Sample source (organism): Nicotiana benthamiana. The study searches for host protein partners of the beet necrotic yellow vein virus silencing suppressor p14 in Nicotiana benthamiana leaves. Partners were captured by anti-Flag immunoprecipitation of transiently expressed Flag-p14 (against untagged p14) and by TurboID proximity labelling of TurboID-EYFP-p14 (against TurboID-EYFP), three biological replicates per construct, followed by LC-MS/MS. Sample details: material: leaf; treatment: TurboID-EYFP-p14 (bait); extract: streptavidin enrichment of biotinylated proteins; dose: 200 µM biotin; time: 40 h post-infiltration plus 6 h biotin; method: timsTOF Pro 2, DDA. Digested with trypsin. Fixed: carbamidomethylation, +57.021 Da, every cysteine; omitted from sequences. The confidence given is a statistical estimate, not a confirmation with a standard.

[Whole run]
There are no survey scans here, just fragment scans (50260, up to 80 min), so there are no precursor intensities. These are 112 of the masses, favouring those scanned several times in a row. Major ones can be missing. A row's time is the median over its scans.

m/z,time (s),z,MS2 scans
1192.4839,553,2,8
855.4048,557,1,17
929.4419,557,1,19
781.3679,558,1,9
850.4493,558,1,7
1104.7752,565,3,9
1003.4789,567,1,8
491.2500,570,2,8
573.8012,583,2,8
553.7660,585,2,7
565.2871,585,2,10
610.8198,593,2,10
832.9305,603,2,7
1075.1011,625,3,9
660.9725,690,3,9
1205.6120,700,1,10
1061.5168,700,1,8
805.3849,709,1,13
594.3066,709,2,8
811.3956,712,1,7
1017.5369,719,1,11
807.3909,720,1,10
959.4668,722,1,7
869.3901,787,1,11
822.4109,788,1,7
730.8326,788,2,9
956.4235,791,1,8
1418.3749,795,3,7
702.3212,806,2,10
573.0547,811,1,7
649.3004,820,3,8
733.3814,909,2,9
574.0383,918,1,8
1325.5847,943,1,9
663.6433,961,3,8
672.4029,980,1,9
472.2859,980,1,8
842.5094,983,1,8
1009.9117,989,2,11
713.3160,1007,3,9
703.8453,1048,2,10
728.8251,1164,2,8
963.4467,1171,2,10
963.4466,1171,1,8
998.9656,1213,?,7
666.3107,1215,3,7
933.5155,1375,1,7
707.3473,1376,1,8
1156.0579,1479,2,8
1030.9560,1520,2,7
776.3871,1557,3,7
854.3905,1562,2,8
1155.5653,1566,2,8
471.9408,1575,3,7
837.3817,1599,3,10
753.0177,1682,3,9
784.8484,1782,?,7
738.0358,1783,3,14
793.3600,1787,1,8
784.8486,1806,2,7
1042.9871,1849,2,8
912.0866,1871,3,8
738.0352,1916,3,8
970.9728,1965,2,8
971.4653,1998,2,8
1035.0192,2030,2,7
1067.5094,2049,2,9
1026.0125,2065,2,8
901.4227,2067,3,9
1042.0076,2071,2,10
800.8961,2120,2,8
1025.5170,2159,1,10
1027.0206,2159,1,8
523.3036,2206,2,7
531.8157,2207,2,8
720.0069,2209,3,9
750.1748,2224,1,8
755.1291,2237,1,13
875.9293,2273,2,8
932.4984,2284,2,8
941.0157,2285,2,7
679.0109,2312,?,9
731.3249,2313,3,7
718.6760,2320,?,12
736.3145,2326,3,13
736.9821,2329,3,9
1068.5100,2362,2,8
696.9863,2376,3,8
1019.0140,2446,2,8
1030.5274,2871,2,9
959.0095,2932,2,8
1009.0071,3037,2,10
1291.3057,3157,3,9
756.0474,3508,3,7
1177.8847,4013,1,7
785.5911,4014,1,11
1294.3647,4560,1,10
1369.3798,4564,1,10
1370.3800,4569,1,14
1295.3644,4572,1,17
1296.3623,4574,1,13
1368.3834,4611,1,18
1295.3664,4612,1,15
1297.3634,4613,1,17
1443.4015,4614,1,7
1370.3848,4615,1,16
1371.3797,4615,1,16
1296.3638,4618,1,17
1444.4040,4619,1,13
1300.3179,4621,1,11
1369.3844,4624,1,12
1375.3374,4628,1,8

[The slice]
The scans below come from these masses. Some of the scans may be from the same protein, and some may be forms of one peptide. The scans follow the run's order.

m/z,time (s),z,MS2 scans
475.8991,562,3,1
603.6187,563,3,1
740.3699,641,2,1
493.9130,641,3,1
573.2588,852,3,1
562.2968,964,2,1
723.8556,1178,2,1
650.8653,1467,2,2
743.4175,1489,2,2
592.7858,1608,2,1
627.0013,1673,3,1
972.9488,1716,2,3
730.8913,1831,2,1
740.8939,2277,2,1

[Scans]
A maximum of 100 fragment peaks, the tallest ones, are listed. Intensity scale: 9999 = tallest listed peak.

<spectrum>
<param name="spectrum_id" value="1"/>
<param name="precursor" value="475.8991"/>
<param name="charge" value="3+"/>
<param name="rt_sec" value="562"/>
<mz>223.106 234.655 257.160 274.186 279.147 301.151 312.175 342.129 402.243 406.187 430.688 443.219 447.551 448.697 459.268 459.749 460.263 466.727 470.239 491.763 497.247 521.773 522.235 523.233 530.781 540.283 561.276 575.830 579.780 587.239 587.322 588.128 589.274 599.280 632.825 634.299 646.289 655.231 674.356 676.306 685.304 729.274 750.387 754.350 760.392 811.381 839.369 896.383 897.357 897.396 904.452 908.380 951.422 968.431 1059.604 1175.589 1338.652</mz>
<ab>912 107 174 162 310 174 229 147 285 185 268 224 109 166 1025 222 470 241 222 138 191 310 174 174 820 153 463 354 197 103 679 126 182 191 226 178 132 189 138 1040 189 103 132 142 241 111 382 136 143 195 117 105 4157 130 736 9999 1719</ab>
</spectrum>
Peak labels: no assignments
Possible peptides: no reliable match

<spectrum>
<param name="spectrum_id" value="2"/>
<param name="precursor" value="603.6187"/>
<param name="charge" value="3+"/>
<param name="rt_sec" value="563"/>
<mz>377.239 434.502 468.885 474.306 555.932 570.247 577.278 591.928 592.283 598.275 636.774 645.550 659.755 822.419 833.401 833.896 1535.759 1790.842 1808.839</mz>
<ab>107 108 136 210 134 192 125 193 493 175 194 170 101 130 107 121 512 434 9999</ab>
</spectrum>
Peak labels:
m/z 474.306: y4
m/z 659.755: b12-17^2+
m/z 1535.759: y13
m/z 1808.839: parent
Possible peptides:
#1 GSENM(+15.99)NVTDKNEVISR (confidence 0.60)
Protein: CCT-theta (LOC104241930, A0A1U7XZX0, Nicotiana sylvestris), if the peptide is right

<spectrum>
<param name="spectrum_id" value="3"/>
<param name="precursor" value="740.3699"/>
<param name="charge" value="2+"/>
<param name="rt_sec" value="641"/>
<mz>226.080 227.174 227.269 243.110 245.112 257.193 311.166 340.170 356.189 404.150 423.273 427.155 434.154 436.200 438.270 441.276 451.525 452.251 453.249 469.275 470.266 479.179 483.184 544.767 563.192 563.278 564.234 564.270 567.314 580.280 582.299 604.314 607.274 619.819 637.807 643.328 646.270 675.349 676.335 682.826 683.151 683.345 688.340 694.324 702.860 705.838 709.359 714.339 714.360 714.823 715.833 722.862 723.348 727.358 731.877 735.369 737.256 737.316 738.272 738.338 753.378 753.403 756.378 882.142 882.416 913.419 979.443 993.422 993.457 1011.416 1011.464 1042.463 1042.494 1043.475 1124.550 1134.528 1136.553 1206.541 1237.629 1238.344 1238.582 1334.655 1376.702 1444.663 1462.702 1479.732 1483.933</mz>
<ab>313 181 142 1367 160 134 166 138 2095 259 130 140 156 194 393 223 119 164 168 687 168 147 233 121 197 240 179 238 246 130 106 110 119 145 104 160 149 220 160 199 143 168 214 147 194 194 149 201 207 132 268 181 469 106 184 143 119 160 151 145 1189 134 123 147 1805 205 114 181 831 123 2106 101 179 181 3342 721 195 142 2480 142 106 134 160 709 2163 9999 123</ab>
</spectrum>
Peak labels:
m/z 226.080: b2-17
m/z 227.174: internal II
m/z 243.110: b2
m/z 356.189: b3
m/z 438.270: y3
m/z 452.251: b4-17
m/z 469.275: b4
m/z 479.179: internal GEEY
m/z 567.314: y4
m/z 683.345: y11^2+
m/z 709.359: b6-18
m/z 727.358: b6
m/z 735.369: y6-18
m/z 753.378: y6
m/z 882.416: y7
m/z 913.419: b8
m/z 993.457: y8-18
m/z 1011.464: y8
m/z 1042.463: b9
m/z 1124.550: y9
m/z 1237.629: y10
m/z 1479.732: parent
Possible peptides:
#1 NQIIEEGEEYKK (confidence 0.99)
Protein: Clathrin light chain (LOC104237268, A0A1U7XC68, Nicotiana sylvestris)

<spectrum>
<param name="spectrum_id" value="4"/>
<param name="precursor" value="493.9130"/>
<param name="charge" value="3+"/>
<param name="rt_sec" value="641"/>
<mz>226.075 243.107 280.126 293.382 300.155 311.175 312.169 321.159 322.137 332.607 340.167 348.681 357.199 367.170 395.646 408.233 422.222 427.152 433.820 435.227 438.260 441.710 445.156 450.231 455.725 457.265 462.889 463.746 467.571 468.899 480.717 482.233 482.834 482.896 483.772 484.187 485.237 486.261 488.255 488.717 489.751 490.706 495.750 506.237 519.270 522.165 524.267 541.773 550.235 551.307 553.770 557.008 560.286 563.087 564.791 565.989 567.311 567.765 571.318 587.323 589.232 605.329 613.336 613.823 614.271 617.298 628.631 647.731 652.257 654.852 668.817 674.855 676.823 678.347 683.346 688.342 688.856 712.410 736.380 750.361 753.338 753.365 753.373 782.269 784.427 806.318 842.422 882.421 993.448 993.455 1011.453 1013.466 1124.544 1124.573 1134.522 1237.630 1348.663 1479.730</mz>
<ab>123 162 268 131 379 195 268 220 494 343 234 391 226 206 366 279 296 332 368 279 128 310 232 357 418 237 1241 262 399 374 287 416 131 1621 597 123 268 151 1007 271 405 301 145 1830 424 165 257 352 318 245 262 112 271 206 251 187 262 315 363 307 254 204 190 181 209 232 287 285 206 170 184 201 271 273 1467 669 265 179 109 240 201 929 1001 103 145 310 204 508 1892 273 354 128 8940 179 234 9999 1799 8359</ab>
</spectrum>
Same neutral mass as scan 3, at another charge and at about the same time. Recurring here: that scan's b2, y4, y6, y7, y8, y9, y10 and y11^2+.
Peak labels:
m/z 243.107: b2
m/z 340.167: y5-17^2+
m/z 348.681: y5^2+
m/z 441.710: y7^2+
m/z 445.156: internal EEGE
m/z 506.237: y8^2+
m/z 553.770: y9-18^2+
m/z 567.311: y4
m/z 678.347: y5-18
m/z 683.346: y11^2+
m/z 753.373: y6
m/z 882.421: y7
m/z 993.455: y8-18
m/z 1011.453: y8
m/z 1124.544: y9
m/z 1237.630: y10
m/z 1348.663: y11-17
m/z 1479.730: parent
Possible peptides:
#1 NQIIEEGEEYKK (confidence 0.99)
Protein: Clathrin light chain (LOC104237268, A0A1U7XC68, Nicotiana sylvestris)

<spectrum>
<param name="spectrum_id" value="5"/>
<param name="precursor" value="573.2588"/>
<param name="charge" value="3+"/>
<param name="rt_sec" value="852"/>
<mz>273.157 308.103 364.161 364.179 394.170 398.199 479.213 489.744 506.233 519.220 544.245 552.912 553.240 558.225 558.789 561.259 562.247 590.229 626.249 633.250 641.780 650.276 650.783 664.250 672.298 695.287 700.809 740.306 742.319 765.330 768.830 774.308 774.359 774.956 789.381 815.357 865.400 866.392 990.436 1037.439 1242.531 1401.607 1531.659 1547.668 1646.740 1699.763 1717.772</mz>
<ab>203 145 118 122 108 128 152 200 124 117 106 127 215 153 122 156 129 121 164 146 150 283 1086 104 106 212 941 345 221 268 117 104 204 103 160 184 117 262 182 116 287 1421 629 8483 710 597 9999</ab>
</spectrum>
Peak labels:
m/z 364.161: y3
m/z 489.744: b9^2+
m/z 544.245: y9-18^2+
m/z 553.240: y9^2+
m/z 626.249: y5
m/z 650.276: y11^2+
m/z 700.809: y12^2+
m/z 740.306: y6
m/z 765.330: y13-18^2+
m/z 815.357: y14-17^2+
m/z 865.400: b8
m/z 990.436: y8
m/z 1242.531: y10
m/z 1547.668: y13
m/z 1646.740: y14
m/z 1717.772: parent
Possible peptides:
#1 AVFTGHDHINDFCGK (confidence 0.99)
Protein: Probable inactive purple acid phosphatase 29 isoform X1 (LOC104245036, A0A1U7YJ97, Nicotiana sylvestris)

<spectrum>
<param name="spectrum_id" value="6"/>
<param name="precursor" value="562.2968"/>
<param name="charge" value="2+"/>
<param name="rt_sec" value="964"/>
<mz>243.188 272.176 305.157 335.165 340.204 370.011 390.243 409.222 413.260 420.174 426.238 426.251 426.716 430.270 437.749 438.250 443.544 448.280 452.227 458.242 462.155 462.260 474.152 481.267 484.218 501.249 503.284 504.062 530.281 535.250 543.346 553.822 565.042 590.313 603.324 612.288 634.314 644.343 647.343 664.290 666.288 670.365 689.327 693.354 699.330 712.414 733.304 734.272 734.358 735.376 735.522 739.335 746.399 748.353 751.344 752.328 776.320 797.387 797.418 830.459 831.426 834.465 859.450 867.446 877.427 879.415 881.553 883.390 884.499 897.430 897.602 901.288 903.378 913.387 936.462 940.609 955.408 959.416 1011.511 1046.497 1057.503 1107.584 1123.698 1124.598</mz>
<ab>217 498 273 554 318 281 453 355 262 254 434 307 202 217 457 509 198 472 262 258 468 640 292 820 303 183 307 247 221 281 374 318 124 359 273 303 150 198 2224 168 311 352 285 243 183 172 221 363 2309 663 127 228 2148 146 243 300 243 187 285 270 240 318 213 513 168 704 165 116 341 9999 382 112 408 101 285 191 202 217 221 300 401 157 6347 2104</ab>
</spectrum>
Peak labels:
m/z 390.243: b3
m/z 462.260: y4
m/z 590.313: y5
m/z 644.343: b6-18
m/z 647.343: y6
m/z 734.358: y7
m/z 879.415: y8-18
m/z 897.430: y8
Possible peptides:
#1 LIYSGQLDSK (confidence 0.90)
Protein: Uncharacterized protein LOC104233475 (LOC104233475, A0A1U7X662, Nicotiana sylvestris)

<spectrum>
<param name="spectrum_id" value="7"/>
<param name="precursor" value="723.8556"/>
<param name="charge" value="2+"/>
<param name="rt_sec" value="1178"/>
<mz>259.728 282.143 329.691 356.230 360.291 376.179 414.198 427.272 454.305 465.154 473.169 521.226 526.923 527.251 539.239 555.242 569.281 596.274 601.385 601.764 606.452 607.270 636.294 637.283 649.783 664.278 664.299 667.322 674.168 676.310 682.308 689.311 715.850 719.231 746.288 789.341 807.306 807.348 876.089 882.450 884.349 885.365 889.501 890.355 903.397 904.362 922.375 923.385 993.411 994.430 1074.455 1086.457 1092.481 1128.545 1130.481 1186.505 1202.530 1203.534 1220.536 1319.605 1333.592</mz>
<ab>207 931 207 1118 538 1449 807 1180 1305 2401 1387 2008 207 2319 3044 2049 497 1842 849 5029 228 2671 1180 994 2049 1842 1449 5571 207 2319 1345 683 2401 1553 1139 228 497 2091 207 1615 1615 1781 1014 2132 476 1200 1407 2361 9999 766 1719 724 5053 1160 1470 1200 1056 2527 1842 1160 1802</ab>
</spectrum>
Peak labels:
m/z 376.179: y4
m/z 414.198: internal QVAD
m/z 454.305: b4
m/z 539.239: y5
m/z 601.764: y11-18^2+
m/z 667.322: y12^2+
m/z 676.310: y6
m/z 807.348: y7
m/z 904.362: y8-18
m/z 922.375: y8
m/z 993.411: y9
m/z 1074.455: y10-18
m/z 1092.481: y10
m/z 1128.545: b10
m/z 1202.530: y11-18
m/z 1220.536: y11
Possible peptides:
#1 ILQVADMHYGN(+0.98)GK (confidence 0.85)
Protein: Probable inactive purple acid phosphatase 29 isoform X1 (LOC104245036, A0A1U7YJ97, Nicotiana sylvestris)

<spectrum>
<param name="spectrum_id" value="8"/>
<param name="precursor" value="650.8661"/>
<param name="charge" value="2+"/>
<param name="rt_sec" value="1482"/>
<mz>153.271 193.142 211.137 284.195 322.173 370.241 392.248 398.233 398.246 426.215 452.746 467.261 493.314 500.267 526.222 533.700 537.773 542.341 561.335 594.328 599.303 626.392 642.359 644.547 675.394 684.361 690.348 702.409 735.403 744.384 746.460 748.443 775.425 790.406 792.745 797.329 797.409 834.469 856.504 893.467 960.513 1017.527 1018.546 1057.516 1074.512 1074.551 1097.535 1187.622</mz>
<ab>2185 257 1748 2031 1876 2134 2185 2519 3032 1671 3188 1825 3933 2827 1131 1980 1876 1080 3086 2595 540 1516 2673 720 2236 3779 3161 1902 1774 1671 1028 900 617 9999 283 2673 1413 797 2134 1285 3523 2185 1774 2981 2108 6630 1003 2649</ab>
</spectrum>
Peak labels:
m/z 284.195: b3
m/z 370.241: y3-17
m/z 398.246: b5
m/z 493.314: b6-18
m/z 500.267: y10-18^2+
m/z 537.773: y11^2+
m/z 561.335: y5
m/z 594.328: y12^2+
m/z 642.359: parent-17^2+
m/z 790.406: y7
m/z 960.513: y9
m/z 1017.527: y10
m/z 1057.516: y11-17
m/z 1074.551: y11
m/z 1187.622: y12
Possible peptides:
#1 LLGGGLNN(+0.98)SSIVR (confidence 0.75)
#2 LLGGGLN(+0.98)NSSIVR (confidence 0.20)
Protein: CCT-theta (LOC104241930, A0A1U7XZX0, Nicotiana sylvestris)

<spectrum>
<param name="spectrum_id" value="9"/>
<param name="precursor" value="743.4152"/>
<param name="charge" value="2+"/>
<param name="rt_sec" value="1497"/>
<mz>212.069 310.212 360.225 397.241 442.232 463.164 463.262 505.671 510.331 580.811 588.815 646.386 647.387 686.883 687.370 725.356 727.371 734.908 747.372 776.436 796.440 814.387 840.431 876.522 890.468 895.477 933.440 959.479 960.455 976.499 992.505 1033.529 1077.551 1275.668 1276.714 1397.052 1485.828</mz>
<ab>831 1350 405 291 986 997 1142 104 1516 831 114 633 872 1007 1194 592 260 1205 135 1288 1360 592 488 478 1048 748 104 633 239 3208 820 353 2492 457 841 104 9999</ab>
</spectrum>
Peak labels:
m/z 310.212: b3
m/z 397.241: internal PVVT
m/z 510.331: b5
m/z 588.815: y11^2+
m/z 646.386: y6
m/z 686.883: y13^2+
m/z 734.908: parent-17^2+
m/z 840.431: b8
m/z 959.479: y9-17
m/z 976.499: y9
m/z 1077.551: y10
m/z 1275.668: y12
m/z 1485.828: parent
Possible peptides:
#1 LPVVTSNETSLVAR (confidence 0.90)
Protein: Serine/threonine-protein phosphatase 2A 55 kDa regulatory subunit B (LOC104238037, A0A1U7XVU6, Nicotiana sylvestris)

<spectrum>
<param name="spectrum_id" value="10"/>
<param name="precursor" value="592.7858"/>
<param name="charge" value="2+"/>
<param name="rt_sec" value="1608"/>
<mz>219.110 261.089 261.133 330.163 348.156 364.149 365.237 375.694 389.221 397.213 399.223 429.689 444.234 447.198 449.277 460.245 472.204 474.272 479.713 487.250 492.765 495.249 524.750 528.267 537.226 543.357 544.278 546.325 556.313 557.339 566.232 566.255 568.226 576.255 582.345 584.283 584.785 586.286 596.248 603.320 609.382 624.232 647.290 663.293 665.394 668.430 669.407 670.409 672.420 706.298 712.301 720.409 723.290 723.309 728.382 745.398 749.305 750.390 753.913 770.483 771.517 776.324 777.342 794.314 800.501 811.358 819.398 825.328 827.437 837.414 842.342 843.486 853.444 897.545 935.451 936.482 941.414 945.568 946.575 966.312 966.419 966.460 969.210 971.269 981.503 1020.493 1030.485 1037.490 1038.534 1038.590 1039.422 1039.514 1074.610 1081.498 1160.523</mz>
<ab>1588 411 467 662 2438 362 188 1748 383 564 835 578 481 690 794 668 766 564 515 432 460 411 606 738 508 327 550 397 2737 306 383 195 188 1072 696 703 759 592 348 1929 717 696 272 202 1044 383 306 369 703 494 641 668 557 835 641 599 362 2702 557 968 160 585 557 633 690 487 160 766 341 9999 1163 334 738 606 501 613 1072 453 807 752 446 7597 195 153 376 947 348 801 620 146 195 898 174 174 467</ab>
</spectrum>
Peak labels:
m/z 219.110: b2
m/z 261.089: internal EM
m/z 348.156: b3
m/z 364.149: internal ESF
m/z 375.694: y6^2+
m/z 474.272: y4
m/z 584.283: parent-17^2+
m/z 584.785: parent-17^2+ iso1
m/z 586.286: y5-17
m/z 603.320: y5
m/z 750.390: y6
m/z 819.398: y7-18
m/z 837.414: y7
m/z 842.342: b7
m/z 941.414: b8
m/z 966.460: y8
m/z 1037.490: y9
Possible peptides:
#1 FAESFEMVPK (confidence 0.99)
Protein: CCT-theta (LOC104241930, A0A1U7XZX0, Nicotiana sylvestris)

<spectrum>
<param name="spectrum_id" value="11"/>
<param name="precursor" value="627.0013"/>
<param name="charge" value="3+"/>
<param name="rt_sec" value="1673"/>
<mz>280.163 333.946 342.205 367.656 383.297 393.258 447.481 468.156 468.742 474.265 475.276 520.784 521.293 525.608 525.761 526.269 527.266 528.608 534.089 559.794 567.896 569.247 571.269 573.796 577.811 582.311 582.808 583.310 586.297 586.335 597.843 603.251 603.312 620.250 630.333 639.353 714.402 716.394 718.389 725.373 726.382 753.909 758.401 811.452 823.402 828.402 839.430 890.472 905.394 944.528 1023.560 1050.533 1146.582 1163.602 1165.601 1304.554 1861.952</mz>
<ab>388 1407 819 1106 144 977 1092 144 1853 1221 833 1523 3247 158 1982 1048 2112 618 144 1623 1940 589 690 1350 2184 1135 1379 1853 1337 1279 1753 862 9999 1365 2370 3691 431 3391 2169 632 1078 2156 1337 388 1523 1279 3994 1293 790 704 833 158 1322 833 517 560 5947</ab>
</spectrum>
Peak labels:
m/z 468.742: b9^2+
m/z 474.265: y4
m/z 520.784: y9^2+
m/z 525.761: b10^2+
m/z 573.796: b11-17^2+
m/z 577.811: y10^2+
m/z 582.311: b11^2+
m/z 582.808: b11^2+ iso1
m/z 583.310: b11^2+ iso2
m/z 603.312: y5
m/z 630.333: b12-17^2+
m/z 716.394: y6
m/z 725.373: b7
m/z 811.452: y7-18
m/z 839.430: b8
m/z 1023.560: y9-17
m/z 1050.533: b10
m/z 1146.582: b11-17
m/z 1163.602: b11
Possible peptides:
#1 AKAEPDINPNLIEVAER (confidence 0.90)
Protein: Protein RDM16-like (LOC107811721, A0A1S4BTJ1, Nicotiana tabacum)

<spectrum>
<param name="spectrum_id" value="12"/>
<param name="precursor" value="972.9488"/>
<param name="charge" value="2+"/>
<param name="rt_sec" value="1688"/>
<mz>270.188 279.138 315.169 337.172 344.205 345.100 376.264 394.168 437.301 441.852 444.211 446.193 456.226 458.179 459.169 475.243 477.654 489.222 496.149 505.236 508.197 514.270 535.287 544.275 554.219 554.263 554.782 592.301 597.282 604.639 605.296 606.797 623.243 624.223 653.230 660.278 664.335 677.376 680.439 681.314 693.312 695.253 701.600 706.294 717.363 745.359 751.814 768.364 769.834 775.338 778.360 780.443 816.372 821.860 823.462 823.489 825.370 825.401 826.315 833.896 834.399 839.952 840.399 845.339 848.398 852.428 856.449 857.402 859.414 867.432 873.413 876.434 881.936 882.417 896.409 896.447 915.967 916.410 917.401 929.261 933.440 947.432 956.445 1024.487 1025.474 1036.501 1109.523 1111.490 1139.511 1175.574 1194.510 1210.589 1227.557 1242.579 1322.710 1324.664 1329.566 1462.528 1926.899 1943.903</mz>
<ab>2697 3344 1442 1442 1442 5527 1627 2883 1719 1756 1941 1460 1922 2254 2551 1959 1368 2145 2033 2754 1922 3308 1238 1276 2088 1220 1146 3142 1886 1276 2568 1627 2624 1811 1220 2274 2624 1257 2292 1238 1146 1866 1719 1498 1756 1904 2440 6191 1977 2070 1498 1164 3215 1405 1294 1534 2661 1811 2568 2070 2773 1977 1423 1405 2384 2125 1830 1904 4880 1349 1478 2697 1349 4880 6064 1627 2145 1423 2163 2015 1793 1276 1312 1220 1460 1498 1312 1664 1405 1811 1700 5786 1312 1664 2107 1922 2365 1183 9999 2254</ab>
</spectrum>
Peak labels:
m/z 344.205: b3
m/z 475.243: b4
m/z 605.296: y5
m/z 717.363: b6
m/z 768.364: y6
m/z 848.398: y15-17^2+
m/z 896.409: y8
m/z 1024.487: y9
m/z 1139.511: y10
m/z 1175.574: b11
Possible peptides:
#1 MVIMIESDQGAYTAEER as its M+2 isotope (confidence 0.90)
Protein: Splicing factor 3B subunit 3-like (LOC104243777, A0A1U7Y2G3, Nicotiana sylvestris)

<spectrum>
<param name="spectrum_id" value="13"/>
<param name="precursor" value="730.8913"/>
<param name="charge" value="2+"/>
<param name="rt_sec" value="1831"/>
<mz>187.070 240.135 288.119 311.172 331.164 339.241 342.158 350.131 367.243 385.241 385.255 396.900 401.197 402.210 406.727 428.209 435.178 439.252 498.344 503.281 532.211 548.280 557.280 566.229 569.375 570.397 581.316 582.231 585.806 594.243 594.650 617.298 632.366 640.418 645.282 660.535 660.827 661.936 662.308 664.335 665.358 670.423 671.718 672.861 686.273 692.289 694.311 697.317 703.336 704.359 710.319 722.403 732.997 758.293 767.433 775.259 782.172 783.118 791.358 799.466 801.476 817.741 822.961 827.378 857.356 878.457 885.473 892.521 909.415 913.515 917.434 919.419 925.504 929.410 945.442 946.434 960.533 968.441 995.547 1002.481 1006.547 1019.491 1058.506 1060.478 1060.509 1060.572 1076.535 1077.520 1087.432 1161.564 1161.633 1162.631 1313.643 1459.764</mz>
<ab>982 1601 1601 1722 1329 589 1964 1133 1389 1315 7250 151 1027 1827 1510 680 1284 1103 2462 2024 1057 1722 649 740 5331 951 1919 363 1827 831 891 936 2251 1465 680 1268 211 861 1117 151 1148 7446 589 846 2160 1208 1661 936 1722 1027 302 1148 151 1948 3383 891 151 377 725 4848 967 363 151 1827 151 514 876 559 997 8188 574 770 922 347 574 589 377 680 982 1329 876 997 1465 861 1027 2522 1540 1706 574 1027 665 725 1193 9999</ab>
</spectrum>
Peak labels:
m/z 288.119: internal GET
m/z 367.243: y3-18
m/z 385.255: y3
m/z 401.197: b4
m/z 498.344: y4
m/z 548.280: b5
m/z 569.375: y5
m/z 581.316: y10^2+
m/z 645.282: b6-17
m/z 662.308: b6
m/z 670.423: y6
m/z 791.358: b7
m/z 799.466: y7
m/z 913.515: y8
m/z 945.442: b9-18
m/z 946.434: b9-17
m/z 1058.506: b10-18
m/z 1060.572: y9
m/z 1076.535: b10
m/z 1161.633: y10
m/z 1162.631: y10 iso1
Possible peptides:
#1 LGETFNETAIPLR (confidence 0.99)
Protein: a variant or close relative of Splicing factor 3B subunit 3-like (LOC104243777, A0A1U7Y2G3, Nicotiana sylvestris)

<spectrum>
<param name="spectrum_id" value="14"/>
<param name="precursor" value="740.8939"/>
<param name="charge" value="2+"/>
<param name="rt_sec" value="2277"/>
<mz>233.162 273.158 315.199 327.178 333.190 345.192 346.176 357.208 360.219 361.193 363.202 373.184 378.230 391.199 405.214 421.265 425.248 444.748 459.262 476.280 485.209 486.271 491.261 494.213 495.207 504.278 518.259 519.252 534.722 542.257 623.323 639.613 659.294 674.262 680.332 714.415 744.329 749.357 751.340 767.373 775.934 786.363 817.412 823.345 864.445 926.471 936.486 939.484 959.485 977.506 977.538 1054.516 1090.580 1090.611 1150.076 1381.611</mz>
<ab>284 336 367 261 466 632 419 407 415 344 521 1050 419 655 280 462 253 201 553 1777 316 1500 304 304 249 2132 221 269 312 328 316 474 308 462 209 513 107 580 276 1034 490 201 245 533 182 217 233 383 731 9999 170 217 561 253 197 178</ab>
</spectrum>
Peak labels:
m/z 363.202: a4
m/z 373.184: b4-18
m/z 391.199: b4
m/z 486.271: b5-18
m/z 504.278: b5
m/z 519.252: y4-17
m/z 623.323: y5
m/z 680.332: y6
m/z 714.415: b7
m/z 749.357: y7-18
m/z 767.373: y7
m/z 959.485: y9-18
m/z 977.506: y9
m/z 1090.580: y10
Possible peptides:
#1 FGSVIPISGSDFVR (confidence 0.90)
Protein: Phosducin-like protein 3 (LOC104211158, A0A1U7UWA5, Nicotiana sylvestris)

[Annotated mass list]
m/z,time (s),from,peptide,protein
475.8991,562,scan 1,no label,-
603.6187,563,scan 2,GSENM(+15.99)NVTDKNEVISR (uncertain),"CCT-theta (A0A1U7XZX0), if the peptide is right"
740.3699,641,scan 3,NQIIEEGEEYKK,Clathrin light chain (A0A1U7XC68)
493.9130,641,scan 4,NQIIEEGEEYKK,Clathrin light chain (A0A1U7XC68)
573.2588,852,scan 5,AVFTGHDHINDFCGK,Probable inactive purple acid phosphatase 29 isoform X1 (A0A1U7YJ97)
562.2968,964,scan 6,LIYSGQLDSK,Uncharacterized protein LOC104233475 (A0A1U7X662)
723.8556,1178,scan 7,ILQVADMHYGN(+0.98)GK,Probable inactive purple acid phosphatase 29 isoform X1 (A0A1U7YJ97)
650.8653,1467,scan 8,LLGGGLNN(+0.98)SSIVR (site uncertain),CCT-theta (A0A1U7XZX0)
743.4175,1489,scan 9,LPVVTSNETSLVAR,Serine/threonine-protein phosphatase 2A 55 kDa regulatory subunit B (A0A1U7XVU6)
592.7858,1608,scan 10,FAESFEMVPK,CCT-theta (A0A1U7XZX0)
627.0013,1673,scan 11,AKAEPDINPNLIEVAER,Protein RDM16-like (A0A1S4BTJ1)
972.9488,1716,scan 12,MVIMIESDQGAYTAEER as its M+2 isotope,Splicing factor 3B subunit 3-like (A0A1U7Y2G3)
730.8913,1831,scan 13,LGETFNETAIPLR,a variant or close relative of Splicing factor 3B subunit 3-like (A0A1U7Y2G3)
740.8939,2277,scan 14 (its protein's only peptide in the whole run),FGSVIPISGSDFVR,Phosducin-like protein 3 (A0A1U7UWA5) (rests on one peptide)

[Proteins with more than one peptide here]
- Scans 5 and 7: 2 peptides of Probable inactive purple acid phosphatase 29 isoform X1 (LOC104245036, A0A1U7YJ97, Nicotiana sylvestris). These scans cover residues 44-56 and 292-306 of its 389 residues.
- Scans 8 and 10: 2 peptides of CCT-theta (LOC104241930, A0A1U7XZX0, Nicotiana sylvestris). These scans cover residues 205-217 and 439-448 of its 541 residues. Scan 2 may belong here too.
- Scans 12 and 13: 2 peptides of Splicing factor 3B subunit 3-like (LOC104243777, A0A1U7Y2G3, Nicotiana sylvestris) or of its close relatives.